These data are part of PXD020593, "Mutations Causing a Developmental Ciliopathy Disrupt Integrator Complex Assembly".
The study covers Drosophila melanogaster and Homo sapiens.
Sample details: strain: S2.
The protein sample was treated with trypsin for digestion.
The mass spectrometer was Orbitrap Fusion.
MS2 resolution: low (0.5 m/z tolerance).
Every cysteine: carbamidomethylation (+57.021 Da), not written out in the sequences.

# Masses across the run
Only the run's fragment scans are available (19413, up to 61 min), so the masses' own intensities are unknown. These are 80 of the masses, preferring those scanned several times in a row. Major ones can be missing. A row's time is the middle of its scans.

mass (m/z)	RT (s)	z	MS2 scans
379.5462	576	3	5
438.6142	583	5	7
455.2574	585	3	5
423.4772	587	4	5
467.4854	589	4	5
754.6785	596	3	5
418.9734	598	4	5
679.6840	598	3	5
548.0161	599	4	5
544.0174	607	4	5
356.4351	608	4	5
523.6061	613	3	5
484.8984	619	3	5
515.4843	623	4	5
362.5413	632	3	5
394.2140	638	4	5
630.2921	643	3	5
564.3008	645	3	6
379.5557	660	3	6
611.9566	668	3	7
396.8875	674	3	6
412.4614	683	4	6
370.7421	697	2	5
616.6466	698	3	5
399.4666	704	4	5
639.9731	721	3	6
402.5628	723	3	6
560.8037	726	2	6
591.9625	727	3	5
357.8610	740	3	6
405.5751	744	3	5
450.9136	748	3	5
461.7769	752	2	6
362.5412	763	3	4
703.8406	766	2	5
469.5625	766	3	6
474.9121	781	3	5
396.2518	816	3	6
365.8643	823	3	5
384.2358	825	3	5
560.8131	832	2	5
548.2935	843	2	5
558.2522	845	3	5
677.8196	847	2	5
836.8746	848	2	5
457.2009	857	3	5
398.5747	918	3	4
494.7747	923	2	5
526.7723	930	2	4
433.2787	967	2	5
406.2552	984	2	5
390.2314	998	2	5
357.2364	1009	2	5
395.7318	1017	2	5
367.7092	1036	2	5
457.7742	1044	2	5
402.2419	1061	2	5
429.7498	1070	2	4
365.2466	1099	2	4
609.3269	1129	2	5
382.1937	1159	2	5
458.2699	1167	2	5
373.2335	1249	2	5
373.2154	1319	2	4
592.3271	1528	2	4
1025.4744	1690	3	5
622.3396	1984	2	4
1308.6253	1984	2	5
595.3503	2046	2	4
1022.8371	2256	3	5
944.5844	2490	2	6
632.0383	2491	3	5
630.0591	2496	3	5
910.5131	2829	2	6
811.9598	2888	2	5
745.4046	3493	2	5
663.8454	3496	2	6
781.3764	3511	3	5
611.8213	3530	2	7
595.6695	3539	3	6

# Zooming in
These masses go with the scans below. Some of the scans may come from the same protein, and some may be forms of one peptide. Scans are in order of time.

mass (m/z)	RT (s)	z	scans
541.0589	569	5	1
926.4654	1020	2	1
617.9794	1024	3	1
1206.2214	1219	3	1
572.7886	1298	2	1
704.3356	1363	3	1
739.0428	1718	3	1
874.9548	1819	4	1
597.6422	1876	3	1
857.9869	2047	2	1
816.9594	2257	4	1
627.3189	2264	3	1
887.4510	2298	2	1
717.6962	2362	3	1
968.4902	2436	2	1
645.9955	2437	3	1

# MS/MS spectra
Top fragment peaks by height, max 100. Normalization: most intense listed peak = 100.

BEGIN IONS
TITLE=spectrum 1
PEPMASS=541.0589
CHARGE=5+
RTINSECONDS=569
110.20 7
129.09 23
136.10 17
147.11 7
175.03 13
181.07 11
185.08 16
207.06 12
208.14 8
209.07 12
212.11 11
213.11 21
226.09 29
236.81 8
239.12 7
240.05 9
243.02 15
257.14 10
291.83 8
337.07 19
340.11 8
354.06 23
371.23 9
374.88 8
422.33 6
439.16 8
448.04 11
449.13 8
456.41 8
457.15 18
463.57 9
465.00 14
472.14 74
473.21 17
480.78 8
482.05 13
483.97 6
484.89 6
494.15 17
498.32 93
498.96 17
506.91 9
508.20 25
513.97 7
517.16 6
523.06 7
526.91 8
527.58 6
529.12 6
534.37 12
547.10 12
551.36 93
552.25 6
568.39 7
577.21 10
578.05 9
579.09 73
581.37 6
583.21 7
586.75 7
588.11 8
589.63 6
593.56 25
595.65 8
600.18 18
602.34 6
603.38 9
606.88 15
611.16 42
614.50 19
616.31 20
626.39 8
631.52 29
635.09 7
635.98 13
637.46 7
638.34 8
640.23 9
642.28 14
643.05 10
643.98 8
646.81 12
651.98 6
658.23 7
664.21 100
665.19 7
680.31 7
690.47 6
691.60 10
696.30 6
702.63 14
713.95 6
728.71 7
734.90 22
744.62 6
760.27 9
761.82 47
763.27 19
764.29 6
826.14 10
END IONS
Annotation: y1+ +R = 175.03 | y4+ +PSI = 472.14 | y5+ +Q = 600.18 | y6+ +Y = 763.27 | y14++ = 761.82 | y15++ +K = 826.14 | y15+++ = 551.36 | y18+++ +PNK = 664.21 | y5-NH3+ = 583.21 | b3-H2O+ = 354.06 | b4-H2O+ = 482.05 | b5-H2O+ = 579.09 | Imm-Y = 136.10 | y4+ iso1 = 473.21
Best hit: ENQQPDPNKKPGHGGCGHYQPSIR
Match confidence: very high, 99%

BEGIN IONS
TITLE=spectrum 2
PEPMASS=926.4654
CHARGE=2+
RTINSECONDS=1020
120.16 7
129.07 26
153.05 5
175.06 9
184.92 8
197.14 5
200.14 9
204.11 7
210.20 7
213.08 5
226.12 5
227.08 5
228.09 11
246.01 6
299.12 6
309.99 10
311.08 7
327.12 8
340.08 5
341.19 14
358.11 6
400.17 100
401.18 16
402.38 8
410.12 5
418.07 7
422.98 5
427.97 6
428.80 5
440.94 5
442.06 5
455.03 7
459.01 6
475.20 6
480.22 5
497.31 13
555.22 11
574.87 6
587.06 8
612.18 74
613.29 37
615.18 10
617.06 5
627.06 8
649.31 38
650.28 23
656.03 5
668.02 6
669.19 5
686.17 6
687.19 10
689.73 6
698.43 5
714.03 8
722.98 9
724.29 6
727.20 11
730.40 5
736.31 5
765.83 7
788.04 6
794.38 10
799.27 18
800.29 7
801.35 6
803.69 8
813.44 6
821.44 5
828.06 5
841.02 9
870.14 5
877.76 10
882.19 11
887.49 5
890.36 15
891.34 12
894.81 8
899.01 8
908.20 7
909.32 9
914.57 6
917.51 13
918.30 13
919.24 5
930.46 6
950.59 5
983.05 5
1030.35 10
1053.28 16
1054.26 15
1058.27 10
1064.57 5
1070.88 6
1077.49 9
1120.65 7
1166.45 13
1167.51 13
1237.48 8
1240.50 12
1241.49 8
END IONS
Annotation: y1+ +R = 175.06 | y5+ = 612.18 | y6+ +D = 727.20 | y7+ +Y = 890.36 | y8+ +Y = 1053.28 | y9+ +I = 1166.45 | y10+ +A = 1237.48 | b2+ +KV = 228.09 | b6+ = 615.18 | b8+ +AI = 799.27 | b11+ +YYD = 1240.50 | b2-H2O+ = 210.20 | a2+ = 200.14 | y3+ or b4+ = 400.17 | p-H2O++ = 917.51 | y5+ iso1 = 613.29 | b8+ iso1 = 800.29 | b11+ iso1 = 1241.49
Best hit: KVTANTAIYYDPDPQR
Match confidence: very high, 99%

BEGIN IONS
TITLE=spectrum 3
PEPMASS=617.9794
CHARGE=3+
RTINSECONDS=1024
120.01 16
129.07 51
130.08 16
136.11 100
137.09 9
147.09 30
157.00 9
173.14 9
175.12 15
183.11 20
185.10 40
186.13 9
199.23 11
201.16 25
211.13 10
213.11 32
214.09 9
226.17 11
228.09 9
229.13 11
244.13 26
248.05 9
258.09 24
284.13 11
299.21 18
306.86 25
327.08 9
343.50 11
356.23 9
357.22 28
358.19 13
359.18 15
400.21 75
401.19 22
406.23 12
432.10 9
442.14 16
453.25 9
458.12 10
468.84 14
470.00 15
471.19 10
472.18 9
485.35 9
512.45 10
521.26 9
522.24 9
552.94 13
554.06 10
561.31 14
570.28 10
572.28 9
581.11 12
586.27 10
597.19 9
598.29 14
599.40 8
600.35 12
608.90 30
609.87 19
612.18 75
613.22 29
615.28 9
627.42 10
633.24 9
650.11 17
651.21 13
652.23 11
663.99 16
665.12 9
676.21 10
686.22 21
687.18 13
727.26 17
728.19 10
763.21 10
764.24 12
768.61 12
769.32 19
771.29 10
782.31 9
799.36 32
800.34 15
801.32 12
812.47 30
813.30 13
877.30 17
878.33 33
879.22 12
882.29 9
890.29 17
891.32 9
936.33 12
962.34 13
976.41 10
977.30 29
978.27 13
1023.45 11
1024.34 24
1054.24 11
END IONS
Same neutral mass as scan 2, at another charge and at about the same time. The peaks in common include that scan's b2+, b6+, b8+, y1+, y5+, y6+ and y7+.
Annotation: y1+ +R = 175.12 | y5+ = 612.18 | y6+ +D = 727.26 | y7+ +Y = 890.29 | b2+ +KV = 228.09 | b6+ = 615.28 | b7+ +A = 686.22 | b8+ +I = 799.36 | y1-H2O+ = 157.00 | Imm-Y = 136.11 | y5+ iso1 = 613.22 | y6+ iso1 = 728.19 | b8+ iso1 = 800.34 | y7+ iso1 = 891.32
Best hit: KVTANTAIYYDPDPQR
Match confidence: very high, 99%

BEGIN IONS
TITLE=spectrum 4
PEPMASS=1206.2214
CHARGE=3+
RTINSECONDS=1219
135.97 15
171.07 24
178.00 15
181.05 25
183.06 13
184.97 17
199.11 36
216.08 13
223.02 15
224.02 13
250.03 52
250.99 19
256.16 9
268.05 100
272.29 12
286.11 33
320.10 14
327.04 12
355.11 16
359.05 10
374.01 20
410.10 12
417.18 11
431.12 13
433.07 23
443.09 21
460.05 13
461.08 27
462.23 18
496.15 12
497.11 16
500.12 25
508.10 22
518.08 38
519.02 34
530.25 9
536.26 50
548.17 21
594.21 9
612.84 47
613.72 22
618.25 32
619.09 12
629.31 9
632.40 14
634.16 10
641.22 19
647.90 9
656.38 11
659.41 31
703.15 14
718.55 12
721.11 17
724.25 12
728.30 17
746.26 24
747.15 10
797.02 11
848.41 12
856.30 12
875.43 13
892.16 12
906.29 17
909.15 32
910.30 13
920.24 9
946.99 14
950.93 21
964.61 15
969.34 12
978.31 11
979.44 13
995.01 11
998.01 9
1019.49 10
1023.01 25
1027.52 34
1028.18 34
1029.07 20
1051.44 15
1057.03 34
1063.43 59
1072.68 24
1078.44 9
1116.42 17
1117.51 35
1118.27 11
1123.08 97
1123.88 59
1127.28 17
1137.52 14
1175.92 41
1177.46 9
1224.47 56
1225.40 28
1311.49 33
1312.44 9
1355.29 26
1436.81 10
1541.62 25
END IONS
Annotation: y3+ +SPR = 359.05 | y4+ +T = 460.05 | y6+ +SA = 618.25 | y9+ +STY = 969.34 | y12+ +PTG = 1224.47 | y12++ = 612.84 | y13+ +S = 1311.49 | y13++ = 656.38 | y20++ = 1063.43 | y22++ +PQ = 1175.92 | y29++ = 1541.62 | y30+++ +S = 1057.03 | y32+++ +PT = 1123.08 | b5+ = 536.26 | b7+ +PL = 746.26 | y4-NH3+ = 443.09 | b4-H2O+ = 431.12 | b5-H2O+ = 518.08 | b7-H2O+ = 728.30 | a2+ = 223.02 | a3+ = 320.10 | y18++ or b18++ = 950.93 | Imm-Y = 135.97 | y6+ iso1 = 619.09 | b7+ iso1 = 747.15 | y12+ iso1 = 1225.40 | y13+ iso1 = 1312.44
Best hit: YSPTSPLYSPSSPQHSPSNQYSPTGSTYSATSPR
Match confidence: high, 90%

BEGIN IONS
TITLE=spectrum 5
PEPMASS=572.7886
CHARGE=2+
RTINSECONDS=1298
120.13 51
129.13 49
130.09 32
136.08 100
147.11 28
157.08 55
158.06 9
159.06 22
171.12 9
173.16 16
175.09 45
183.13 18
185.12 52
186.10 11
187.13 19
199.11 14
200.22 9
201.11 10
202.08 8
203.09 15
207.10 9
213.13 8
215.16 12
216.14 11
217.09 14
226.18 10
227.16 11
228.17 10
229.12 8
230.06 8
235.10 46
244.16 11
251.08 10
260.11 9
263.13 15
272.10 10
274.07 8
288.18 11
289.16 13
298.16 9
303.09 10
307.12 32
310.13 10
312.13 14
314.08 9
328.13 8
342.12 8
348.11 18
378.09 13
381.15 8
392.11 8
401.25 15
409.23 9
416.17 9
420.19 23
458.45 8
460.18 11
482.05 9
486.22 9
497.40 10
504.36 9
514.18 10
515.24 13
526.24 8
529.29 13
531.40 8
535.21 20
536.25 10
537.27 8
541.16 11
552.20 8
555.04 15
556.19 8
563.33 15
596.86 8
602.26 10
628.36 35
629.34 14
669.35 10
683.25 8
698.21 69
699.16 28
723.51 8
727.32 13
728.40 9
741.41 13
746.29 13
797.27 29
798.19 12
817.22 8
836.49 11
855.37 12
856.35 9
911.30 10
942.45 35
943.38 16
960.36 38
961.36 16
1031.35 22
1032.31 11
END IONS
Annotation: y1+ +K = 147.11 | y2+ +C = 307.12 | y3+ +L = 420.19 | y4+ +D = 535.21 | y5+ +Y = 698.21 | y6+ +V = 797.27 | y7+ +Y = 960.36 | y8+ +A = 1031.35 | b2+ +LA = 185.12 | b3+ +Y = 348.11 | y1-H2O+ = 129.13 | a2+ = 157.08 | Imm-Y = 136.08 | y5+ iso1 = 699.16 | y6+ iso1 = 798.19 | y7+ iso1 = 961.36 | y8+ iso1 = 1032.31
Best hit: LAYVYDLCK
Match confidence: very high, 99%

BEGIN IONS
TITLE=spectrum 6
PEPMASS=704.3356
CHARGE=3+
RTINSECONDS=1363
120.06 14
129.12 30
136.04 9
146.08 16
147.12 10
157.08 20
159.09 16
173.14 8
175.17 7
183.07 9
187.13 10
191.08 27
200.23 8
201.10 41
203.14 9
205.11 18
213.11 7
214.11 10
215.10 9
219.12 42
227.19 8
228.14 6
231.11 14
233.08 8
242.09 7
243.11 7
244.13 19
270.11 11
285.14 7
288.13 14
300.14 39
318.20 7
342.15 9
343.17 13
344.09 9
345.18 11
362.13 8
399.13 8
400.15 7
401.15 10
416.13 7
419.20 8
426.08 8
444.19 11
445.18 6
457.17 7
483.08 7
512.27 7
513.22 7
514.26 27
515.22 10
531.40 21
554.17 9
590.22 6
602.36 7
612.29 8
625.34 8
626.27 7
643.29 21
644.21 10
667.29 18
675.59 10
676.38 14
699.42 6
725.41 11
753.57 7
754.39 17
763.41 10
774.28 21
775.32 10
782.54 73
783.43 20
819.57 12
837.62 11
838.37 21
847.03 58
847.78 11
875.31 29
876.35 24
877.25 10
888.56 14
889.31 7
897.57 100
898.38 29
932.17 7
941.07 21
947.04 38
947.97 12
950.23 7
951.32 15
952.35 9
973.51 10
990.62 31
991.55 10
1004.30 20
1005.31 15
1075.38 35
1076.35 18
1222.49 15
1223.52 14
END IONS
Annotation: y2+ +PK = 244.13 | y4+ +GR = 457.17 | y5+ +G = 514.26 | y6+ +E = 643.29 | y7+ +M = 774.28 | y8+ +T = 875.31 | y9+ +E = 1004.30 | y10+ +A = 1075.38 | y11+ +F = 1222.49 | y13++ +VQ = 725.41 | y15++ +GG = 782.54 | y16++ +E = 847.03 | y17++ +T = 897.57 | y18++ +V = 947.04 | y19++ +S = 990.62 | b2+ +MS = 219.12 | b3+ +V = 318.20 | b4+ +T = 419.20 | b9+ = 889.31 | b11++ +FA = 554.17 | y1-H2O+ = 129.12 | b3-H2O+ = 300.14 | b4-H2O+ = 401.15 | a2+ = 191.08 | Imm-F = 120.06 | y5+ iso1 = 515.22 | y7+ iso1 = 775.32 | y9+ iso1 = 1005.31 | y10+ iso1 = 1076.35 | y11+ iso1 = 1223.52
Best hit: MSVTEGGVQFAETMEGGRPK
Match confidence: very high, 99%

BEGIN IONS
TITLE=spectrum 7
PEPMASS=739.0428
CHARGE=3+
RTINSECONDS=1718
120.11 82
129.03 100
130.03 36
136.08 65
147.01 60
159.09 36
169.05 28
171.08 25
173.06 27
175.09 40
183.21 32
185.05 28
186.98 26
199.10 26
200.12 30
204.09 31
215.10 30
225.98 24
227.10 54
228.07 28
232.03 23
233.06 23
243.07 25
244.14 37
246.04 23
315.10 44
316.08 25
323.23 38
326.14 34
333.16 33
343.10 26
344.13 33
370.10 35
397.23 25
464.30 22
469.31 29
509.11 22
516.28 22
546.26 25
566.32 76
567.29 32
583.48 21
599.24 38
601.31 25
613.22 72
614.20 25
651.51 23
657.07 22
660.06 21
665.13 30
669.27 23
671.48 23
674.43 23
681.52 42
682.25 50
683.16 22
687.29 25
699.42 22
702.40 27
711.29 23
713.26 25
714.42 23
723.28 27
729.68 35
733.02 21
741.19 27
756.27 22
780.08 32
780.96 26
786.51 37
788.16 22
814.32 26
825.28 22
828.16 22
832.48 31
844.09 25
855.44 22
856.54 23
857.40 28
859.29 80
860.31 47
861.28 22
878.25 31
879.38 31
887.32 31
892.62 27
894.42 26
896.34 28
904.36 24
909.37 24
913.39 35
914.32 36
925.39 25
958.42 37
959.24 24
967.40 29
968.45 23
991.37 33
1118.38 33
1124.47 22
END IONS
Annotation: y1+ +K = 147.01 | y2+ +G = 204.09 | y3+ +E = 333.16 | y5+ +NV = 546.26 | y8+ +GQQ = 859.29 | y9+ +V = 958.42 | y10+ +C = 1118.38 | b6+ = 599.24 | b8+ +SQ = 814.32 | b9+ +V = 913.39 | b17++ = 892.62 | y1-H2O+ = 129.03 | b7-NH3+ = 669.27 | b9-NH3+ = 896.34 | p-H2O+++ = 733.02 | y8+ iso1 = 860.31 | y9+ iso1 = 959.24
Best hit: GSNINISQVIACVGQQNVEGK
Match confidence: very high, 99%

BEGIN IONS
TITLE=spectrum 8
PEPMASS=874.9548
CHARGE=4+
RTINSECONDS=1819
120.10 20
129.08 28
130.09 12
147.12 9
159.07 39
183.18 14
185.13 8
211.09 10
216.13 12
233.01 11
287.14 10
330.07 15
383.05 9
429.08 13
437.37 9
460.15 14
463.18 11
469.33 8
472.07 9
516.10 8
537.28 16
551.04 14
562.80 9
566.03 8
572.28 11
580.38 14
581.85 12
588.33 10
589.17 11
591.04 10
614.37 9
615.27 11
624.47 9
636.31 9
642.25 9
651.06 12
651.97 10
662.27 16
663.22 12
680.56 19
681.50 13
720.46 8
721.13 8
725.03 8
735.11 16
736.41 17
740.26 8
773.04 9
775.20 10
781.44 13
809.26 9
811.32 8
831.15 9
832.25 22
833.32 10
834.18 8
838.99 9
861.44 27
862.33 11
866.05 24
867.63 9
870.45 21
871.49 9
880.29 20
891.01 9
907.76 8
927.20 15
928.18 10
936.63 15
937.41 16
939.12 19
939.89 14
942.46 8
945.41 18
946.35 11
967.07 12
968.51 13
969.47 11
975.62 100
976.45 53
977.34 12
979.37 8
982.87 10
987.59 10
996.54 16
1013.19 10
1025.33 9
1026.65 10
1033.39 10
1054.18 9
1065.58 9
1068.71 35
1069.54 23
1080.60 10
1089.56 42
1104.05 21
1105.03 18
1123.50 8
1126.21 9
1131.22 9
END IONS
Annotation: y1+ +K = 147.12 | y5+ = 463.18 | y7+ +AQ = 662.27 | y17++ = 870.45 | y19++ +PI = 975.62 | y20++ +W = 1068.71 | y21++ +A = 1104.05 | b8+ or y9+ = 832.25 | y10+ or b9+ = 945.41 | Imm-F = 120.10 | Imm-W = 159.07
Best hit: MGFSKPSPIQSQAWPILLQGHDMIGIAQTGTGK isolated at M+2
Match confidence: very high, 99%

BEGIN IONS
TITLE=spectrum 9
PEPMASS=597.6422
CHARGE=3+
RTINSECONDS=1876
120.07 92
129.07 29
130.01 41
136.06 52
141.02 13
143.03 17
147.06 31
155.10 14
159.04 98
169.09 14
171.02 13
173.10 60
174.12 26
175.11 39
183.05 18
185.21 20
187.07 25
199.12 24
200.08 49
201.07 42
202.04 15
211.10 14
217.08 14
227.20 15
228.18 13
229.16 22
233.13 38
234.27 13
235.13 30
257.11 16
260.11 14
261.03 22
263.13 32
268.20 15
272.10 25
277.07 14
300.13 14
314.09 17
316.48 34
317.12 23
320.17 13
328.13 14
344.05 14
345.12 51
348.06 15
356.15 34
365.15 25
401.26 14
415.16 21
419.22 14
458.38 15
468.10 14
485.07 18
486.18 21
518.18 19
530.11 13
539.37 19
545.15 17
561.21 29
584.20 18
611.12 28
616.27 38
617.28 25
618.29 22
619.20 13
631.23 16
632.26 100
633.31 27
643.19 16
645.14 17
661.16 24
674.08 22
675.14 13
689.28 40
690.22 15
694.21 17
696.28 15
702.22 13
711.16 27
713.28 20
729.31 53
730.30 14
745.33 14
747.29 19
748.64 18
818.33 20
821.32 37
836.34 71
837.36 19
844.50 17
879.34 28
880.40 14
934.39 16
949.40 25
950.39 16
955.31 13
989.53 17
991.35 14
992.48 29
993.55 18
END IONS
Annotation: y1+ +R = 175.11 | y3+ +LI = 401.26 | y4+ +C = 561.21 | y5+ +Q = 689.28 | y5++ = 345.12 | y6+ +F = 836.34 | y7+ +L = 949.40 | b2+ +QA = 200.08 | b3+ +N = 314.09 | b7+ = 729.31 | b7++ = 365.15 | b11++ = 616.27 | b2-NH3+ = 183.05 | b7-H2O++ = 356.15 | a4+ = 415.16 | Imm-F = 120.07 | y5+ iso1 = 690.22 | b7+ iso1 = 730.30 | y6+ iso1 = 837.36 | y7+ iso1 = 950.39
Best hit: QANENATLLFQCLIR
Match confidence: high, 90%
Other contenders: AANVEVEPYWPGLFAK (very low, 5%)
More than one peptide fits the precursor and some of the fragments.

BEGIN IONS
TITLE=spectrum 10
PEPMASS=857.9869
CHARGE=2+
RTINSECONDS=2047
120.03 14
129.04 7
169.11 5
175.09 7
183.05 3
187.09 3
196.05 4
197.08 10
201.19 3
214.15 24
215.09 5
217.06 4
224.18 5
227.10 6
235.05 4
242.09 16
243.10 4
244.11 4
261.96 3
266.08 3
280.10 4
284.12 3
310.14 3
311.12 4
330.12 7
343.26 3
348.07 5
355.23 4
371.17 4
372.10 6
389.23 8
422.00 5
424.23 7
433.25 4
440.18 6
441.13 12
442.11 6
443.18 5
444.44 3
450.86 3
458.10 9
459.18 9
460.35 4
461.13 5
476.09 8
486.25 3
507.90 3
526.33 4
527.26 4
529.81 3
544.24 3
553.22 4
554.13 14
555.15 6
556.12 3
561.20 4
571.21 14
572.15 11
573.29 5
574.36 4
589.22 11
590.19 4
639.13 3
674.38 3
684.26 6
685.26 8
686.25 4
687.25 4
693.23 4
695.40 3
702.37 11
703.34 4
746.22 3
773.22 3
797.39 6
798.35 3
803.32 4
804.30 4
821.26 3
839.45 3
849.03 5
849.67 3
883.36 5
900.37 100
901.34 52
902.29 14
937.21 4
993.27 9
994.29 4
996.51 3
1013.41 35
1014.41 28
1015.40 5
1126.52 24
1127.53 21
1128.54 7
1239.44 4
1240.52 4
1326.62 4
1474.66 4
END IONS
Annotation: y1+ +R = 175.09 | y6+ = 746.22 | y7+ +G = 803.32 | y8+ +P = 900.37 | y9+ +I = 1013.41 | y10+ +I = 1126.52 | y12+ +SL = 1326.62 | b2+ +QI = 242.09 | b3+ +F = 389.23 | b4+ +S = 476.09 | b5+ +L = 589.22 | b6+ +I = 702.37 | y8-NH3+ = 883.36 | y9-NH3+ = 996.51 | b3-H2O+ = 371.17 | b3-NH3+ = 372.10 | b4-H2O+ = 458.10 | b5-H2O+ = 571.21 | b6-H2O+ = 684.26 | b6-NH3+ = 685.26 | b7-H2O+ = 797.39 | a2+ = 214.15 | a5+ = 561.20 | a6+ = 674.38 | Imm-F = 120.03 | b5+ iso1 = 590.19 | b6-NH3+ iso1 = 686.25 | b6+ iso1 = 703.34 | y8+ iso1 = 901.34 | y9+ iso1 = 1014.41 | y10+ iso1 = 1127.53
Best hit: QIFSLIIPGNVNMIR
Match confidence: very high, 99%

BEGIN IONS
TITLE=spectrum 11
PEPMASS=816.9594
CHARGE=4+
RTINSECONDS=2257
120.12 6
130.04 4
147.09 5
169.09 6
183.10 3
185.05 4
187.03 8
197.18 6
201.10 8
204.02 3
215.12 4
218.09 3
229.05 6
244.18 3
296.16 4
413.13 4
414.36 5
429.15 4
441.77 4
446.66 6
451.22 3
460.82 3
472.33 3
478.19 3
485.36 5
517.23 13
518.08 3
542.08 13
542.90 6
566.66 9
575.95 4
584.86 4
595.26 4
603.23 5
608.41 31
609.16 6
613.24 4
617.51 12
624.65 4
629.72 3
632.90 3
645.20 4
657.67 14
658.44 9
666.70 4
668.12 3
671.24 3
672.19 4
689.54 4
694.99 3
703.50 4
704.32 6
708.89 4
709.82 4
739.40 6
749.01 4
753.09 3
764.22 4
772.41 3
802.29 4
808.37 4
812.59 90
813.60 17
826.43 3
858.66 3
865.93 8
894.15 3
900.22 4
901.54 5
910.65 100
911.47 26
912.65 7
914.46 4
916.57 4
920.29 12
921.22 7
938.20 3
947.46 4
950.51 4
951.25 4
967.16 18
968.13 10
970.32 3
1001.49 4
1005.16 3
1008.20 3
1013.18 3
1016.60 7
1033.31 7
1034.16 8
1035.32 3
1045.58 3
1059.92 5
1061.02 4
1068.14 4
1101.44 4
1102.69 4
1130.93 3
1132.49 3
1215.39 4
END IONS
Annotation: y1+ +K = 147.09 | y2+ +A = 218.09 | y16+++ = 542.08 | y18++ +PV = 910.65 | y19++ +L = 967.16 | b5+ = 603.23 | b7+ +WM = 920.29 | b8++ +I = 517.23 | b9+ +V = 1132.49 | b9++ = 566.66 | b10++ +T = 617.51 | y2-NH3+ = 201.10 | b10-H2O++ = 608.41 | Imm-F = 120.12 | b7+ iso1 = 921.22
Best hit: YARPDWMIVTVLPVPPLAVRPAVVMFGAAK
Match confidence: very high, 99%

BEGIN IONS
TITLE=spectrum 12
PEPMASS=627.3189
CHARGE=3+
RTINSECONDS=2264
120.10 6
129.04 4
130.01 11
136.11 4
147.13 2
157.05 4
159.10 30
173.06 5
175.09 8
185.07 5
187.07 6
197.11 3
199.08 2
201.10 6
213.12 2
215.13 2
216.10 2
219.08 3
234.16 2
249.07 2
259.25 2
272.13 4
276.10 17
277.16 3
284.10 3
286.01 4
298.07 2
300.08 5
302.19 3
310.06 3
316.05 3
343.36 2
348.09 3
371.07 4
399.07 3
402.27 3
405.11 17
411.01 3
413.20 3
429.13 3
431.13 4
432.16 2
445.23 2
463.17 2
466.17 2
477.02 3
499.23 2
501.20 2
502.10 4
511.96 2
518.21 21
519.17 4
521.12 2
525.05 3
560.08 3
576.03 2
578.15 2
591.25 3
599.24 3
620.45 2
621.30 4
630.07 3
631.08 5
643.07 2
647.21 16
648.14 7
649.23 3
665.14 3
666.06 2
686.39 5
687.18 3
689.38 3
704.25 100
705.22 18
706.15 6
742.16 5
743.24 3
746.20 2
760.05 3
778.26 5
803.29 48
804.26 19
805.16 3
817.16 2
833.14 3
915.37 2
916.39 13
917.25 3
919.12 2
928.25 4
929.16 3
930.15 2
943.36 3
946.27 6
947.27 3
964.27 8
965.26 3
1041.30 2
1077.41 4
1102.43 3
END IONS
Annotation: y1+ +R = 175.09 | y2+ +T = 276.10 | y3+ +E = 405.11 | y4+ +I = 518.21 | y5+ +E = 647.21 | y6+ +G = 704.25 | y7+ +V = 803.29 | y8+ +L = 916.39 | y9+ +W = 1102.43 | b2+ +LS = 201.10 | b4+ +TE = 431.13 | b5+ +A = 502.10 | b7+ +FE = 778.26 | b8+ +W = 964.27 | b9+ +L = 1077.41 | y1-H2O+ = 157.05 | b3-H2O+ = 284.10 | a2+ = 173.06 | Imm-W = 159.10 | y4+ iso1 = 519.17 | y5+ iso1 = 648.14 | y6+ iso1 = 705.22 | y7+ iso1 = 804.26 | y8+ iso1 = 917.25 | b8+ iso1 = 965.26
Best hit: LSTEAFEWLVGEIETR
Match confidence: very high, 99%

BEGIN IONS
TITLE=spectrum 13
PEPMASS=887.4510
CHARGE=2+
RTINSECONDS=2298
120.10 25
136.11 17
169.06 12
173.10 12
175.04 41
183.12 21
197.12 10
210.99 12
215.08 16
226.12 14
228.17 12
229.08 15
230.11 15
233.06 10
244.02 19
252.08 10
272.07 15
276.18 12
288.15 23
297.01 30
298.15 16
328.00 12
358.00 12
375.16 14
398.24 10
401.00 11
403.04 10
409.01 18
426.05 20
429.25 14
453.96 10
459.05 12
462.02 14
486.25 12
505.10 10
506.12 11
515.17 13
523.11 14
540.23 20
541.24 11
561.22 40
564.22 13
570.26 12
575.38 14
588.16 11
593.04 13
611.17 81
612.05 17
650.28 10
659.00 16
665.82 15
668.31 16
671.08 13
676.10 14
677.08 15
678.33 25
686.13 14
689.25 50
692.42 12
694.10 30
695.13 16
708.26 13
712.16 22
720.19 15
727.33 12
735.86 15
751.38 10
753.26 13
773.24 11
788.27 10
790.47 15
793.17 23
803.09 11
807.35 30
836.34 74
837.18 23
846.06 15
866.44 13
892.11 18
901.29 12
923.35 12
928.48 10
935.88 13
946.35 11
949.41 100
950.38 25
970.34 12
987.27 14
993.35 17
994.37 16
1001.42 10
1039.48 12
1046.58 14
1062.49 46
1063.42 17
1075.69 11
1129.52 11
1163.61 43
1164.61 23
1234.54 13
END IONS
Against scan 9, this peptide measures about 17.02 Da lighter. Shared peaks include that scan's y1+, y4+, y5+, y6+ and y7+. Moved by the same mass: that scan's b2+ to 183.12, b3+ to 297.01, b7+ to 712.16.
Annotation: y1+ +R = 175.04 | y2+ +I = 288.15 | y4+ +CL = 561.22 | y5+ +Q = 689.25 | y6+ +F = 836.34 | y7+ +L = 949.41 | y8+ +L = 1062.49 | y9+ +T = 1163.61 | y10+ +A = 1234.54 | b2+ +(pyro)-QA = 183.12 | b3+ +N = 297.01 | b4+ +E = 426.05 | b5+ +N = 540.23 | b6+ +A = 611.17 | b7+ +T = 712.16 | b4-NH3+ = 409.01 | b5-NH3+ = 523.11 | b6-H2O+ = 593.04 | b7-H2O+ = 694.10 | b8-H2O+ = 807.35 | Imm-F = 120.10 | b6+ iso1 = 612.05 | y6+ iso1 = 837.18 | y7+ iso1 = 950.38 | y8+ iso1 = 1063.42 | y9+ iso1 = 1164.61
Best hit: (pyro)-QANENATLLFQCLIR
Match confidence: very high, 99%

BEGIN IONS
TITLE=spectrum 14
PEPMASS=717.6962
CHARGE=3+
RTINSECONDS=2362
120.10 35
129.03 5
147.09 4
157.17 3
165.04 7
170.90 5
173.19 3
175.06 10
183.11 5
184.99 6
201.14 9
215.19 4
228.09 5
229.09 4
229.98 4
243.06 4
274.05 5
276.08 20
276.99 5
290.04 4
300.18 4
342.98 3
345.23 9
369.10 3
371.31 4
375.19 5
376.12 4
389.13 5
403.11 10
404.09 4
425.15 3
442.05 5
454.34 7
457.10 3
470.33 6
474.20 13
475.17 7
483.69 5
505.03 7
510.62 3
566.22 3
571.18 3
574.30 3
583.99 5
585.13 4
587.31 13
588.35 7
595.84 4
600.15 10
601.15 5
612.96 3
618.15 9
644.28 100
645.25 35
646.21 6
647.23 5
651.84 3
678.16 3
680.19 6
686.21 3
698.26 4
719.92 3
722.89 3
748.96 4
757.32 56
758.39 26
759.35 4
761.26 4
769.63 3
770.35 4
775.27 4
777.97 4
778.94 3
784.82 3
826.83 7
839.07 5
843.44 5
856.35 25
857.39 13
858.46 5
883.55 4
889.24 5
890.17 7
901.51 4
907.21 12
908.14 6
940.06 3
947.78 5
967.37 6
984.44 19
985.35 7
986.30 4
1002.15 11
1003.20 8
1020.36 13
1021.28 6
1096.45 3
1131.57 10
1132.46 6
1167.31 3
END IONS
Annotation: y1+ +R = 175.06 | y2+ +V = 274.05 | y3+ +A = 345.23 | y4+ +E = 474.20 | y5+ +I = 587.31 | y6+ +G = 644.28 | y7+ +L = 757.32 | y8+ +V = 856.35 | y9+ +Q = 984.44 | y10+ +F = 1131.57 | y10++ = 566.22 | b3+ +TSS = 276.08 | b5+ +ND = 505.03 | b6+ +I = 618.15 | b8+ +CE = 907.21 | b9+ +I = 1020.36 | b6-H2O+ = 600.15 | b8-H2O+ = 889.24 | Imm-F = 120.10 | y6+ iso1 = 645.25 | y7+ iso1 = 758.39 | y8+ iso1 = 857.39 | b8+ iso1 = 908.14 | y9+ iso1 = 985.35 | b9+ iso1 = 1021.28 | y10+ iso1 = 1132.46
Best hit: TSSNDICEIFQVLGIEAVR
Match confidence: very high, 99%

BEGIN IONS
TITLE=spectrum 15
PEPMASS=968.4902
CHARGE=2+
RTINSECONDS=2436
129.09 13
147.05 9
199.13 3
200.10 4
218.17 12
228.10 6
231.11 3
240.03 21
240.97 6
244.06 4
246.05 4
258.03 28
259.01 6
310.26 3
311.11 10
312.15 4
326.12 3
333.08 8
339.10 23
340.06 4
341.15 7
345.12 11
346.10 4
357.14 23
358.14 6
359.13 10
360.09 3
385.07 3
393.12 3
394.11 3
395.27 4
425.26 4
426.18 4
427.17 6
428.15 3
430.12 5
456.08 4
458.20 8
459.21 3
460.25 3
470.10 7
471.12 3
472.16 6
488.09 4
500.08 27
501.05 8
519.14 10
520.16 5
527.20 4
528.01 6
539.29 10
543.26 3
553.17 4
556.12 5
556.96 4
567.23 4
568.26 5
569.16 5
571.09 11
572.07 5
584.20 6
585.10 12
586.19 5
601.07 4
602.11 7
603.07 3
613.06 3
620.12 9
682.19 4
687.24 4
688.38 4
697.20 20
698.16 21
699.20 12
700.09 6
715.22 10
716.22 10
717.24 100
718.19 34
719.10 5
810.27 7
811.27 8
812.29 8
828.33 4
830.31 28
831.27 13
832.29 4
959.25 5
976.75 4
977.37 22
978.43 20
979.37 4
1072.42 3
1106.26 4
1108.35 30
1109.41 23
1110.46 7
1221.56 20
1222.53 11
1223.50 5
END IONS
Annotation: y1+ +K = 147.05 | y2+ +A = 218.17 | y3+ +D = 333.08 | y4+ +W = 519.14 | y5+ +T = 620.12 | y6+ +P = 717.24 | y7+ +L = 830.31 | y8+ +F = 977.37 | y9+ +M = 1108.35 | y10+ +L = 1221.56 | b2+ +EQ = 258.03 | b3+ +V = 357.14 | b4+ +M = 488.09 | b6+ +NL = 715.22 | b7+ +L = 828.33 | y1-H2O+ = 129.09 | y2-H2O+ = 200.10 | b2-H2O+ = 240.03 | b3-H2O+ = 339.10 | b4-H2O+ = 470.10 | b5-H2O+ = 584.20 | b5-NH3+ = 585.10 | b6-H2O+ = 697.20 | b6-NH3+ = 698.16 | b7-H2O+ = 810.27 | b7-NH3+ = 811.27 | a6+ = 687.24 | b3+ iso1 = 358.14 | y4+ iso1 = 520.16 | b5-NH3+ iso1 = 586.19 | b6-NH3+ iso1 = 699.20 | y6+ iso1 = 718.19 | y7+ iso1 = 831.27 | y9+ iso1 = 1109.41 | y10+ iso1 = 1222.53
Best hit: EQVMNLLMFLPTWDAK
Match confidence: very high, 99%

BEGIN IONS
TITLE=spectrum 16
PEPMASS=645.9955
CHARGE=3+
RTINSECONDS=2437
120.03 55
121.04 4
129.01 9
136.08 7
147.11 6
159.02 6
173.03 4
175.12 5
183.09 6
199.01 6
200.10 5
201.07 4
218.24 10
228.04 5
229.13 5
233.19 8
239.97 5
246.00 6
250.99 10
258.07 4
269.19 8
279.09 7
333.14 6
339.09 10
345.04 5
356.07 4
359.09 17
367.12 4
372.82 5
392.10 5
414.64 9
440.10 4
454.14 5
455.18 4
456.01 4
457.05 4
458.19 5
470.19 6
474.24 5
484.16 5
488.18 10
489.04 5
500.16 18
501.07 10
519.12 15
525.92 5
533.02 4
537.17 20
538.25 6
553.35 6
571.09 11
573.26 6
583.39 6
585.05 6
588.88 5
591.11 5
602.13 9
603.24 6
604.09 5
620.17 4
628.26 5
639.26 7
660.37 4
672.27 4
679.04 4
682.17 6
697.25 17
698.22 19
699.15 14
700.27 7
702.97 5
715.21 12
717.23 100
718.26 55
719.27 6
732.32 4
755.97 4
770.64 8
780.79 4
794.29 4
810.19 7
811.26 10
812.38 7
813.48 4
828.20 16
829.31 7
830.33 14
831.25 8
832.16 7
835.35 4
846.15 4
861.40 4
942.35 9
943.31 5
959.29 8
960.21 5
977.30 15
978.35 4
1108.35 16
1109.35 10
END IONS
Same neutral mass as scan 15, at another charge and at about the same time. Shared peaks include scan 15's b7+, y3+, y4+, y5+, y6+, y7+, y8+ and y9+.
Annotation: y3+ +DAK = 333.14 | y4+ +W = 519.12 | y5+ +T = 620.17 | y6+ +P = 717.23 | y6++ = 359.09 | y7+ +L = 830.33 | y8+ +F = 977.30 | y9+ +M = 1108.35 | b2+ +EQ = 258.07 | b4+ +VM = 488.18 | b5+ +N = 602.13 | b6+ +L = 715.21 | b7+ +L = 828.20 | b7++ = 414.64 | b8+ +M = 959.29 | y1-H2O+ = 129.01 | b2-H2O+ = 239.97 | b3-H2O+ = 339.09 | b6-H2O+ = 697.25 | b6-NH3+ = 698.22 | b7-NH3+ = 811.26 | b8-NH3+ = 942.35 | Imm-F = 120.03 | Imm-W = 159.02 | y6+ iso1 = 718.26 | b7+ iso1 = 829.31 | y7+ iso1 = 831.25 | b8-NH3+ iso1 = 943.31 | b8+ iso1 = 960.21 | y8+ iso1 = 978.35 | y9+ iso1 = 1109.35
Best hit: EQVMNLLMFLPTWDAK
Match confidence: very high, 99%

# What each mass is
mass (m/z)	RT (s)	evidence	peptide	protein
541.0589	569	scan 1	ENQQPDPNKKPGHGGCGHYQPSIR	Polr2A
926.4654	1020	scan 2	KVTANTAIYYDPDPQR	Polr2A
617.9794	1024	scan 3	KVTANTAIYYDPDPQR	Polr2A
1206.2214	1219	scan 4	YSPTSPLYSPSSPQHSPSNQYSPTGSTYSATSPR	Polr2A
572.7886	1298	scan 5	LAYVYDLCK	Polr2A
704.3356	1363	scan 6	MSVTEGGVQFAETMEGGRPK	Polr2A
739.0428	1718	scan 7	GSNINISQVIACVGQQNVEGK	Polr2A
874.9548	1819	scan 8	MGFSKPSPIQSQAWPILLQGHDMIGIAQTGTGK isolated at M+2	RNA helicase (Q7K4L8)
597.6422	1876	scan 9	QANENATLLFQCLIR	Polr2A
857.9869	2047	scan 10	QIFSLIIPGNVNMIR	Polr2A
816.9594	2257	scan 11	YARPDWMIVTVLPVPPLAVRPAVVMFGAAK	Polr2A
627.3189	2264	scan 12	LSTEAFEWLVGEIETR	Polr2A
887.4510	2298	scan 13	(pyro)-QANENATLLFQCLIR	Polr2A
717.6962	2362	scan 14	TSSNDICEIFQVLGIEAVR	Polr2A
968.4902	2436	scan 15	EQVMNLLMFLPTWDAK	Polr2A
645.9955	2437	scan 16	EQVMNLLMFLPTWDAK	Polr2A

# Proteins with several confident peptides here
- Scans 1, 2, 3, 4, 5, 6, 7, 9, 10, 11, 12, 13, 14, 15 and 16: 12 peptides of DNA-directed RNA polymerase II subunit RPB1 (Polr2A, P04052). These scans cover residues 30-49, 137-145, 161-184, 234-263, 550-565, 582-596, 768-788, 1024-1038, 1052-1067, 1160-1175, 1349-1367 and 1791-1824 of its 1887 residues.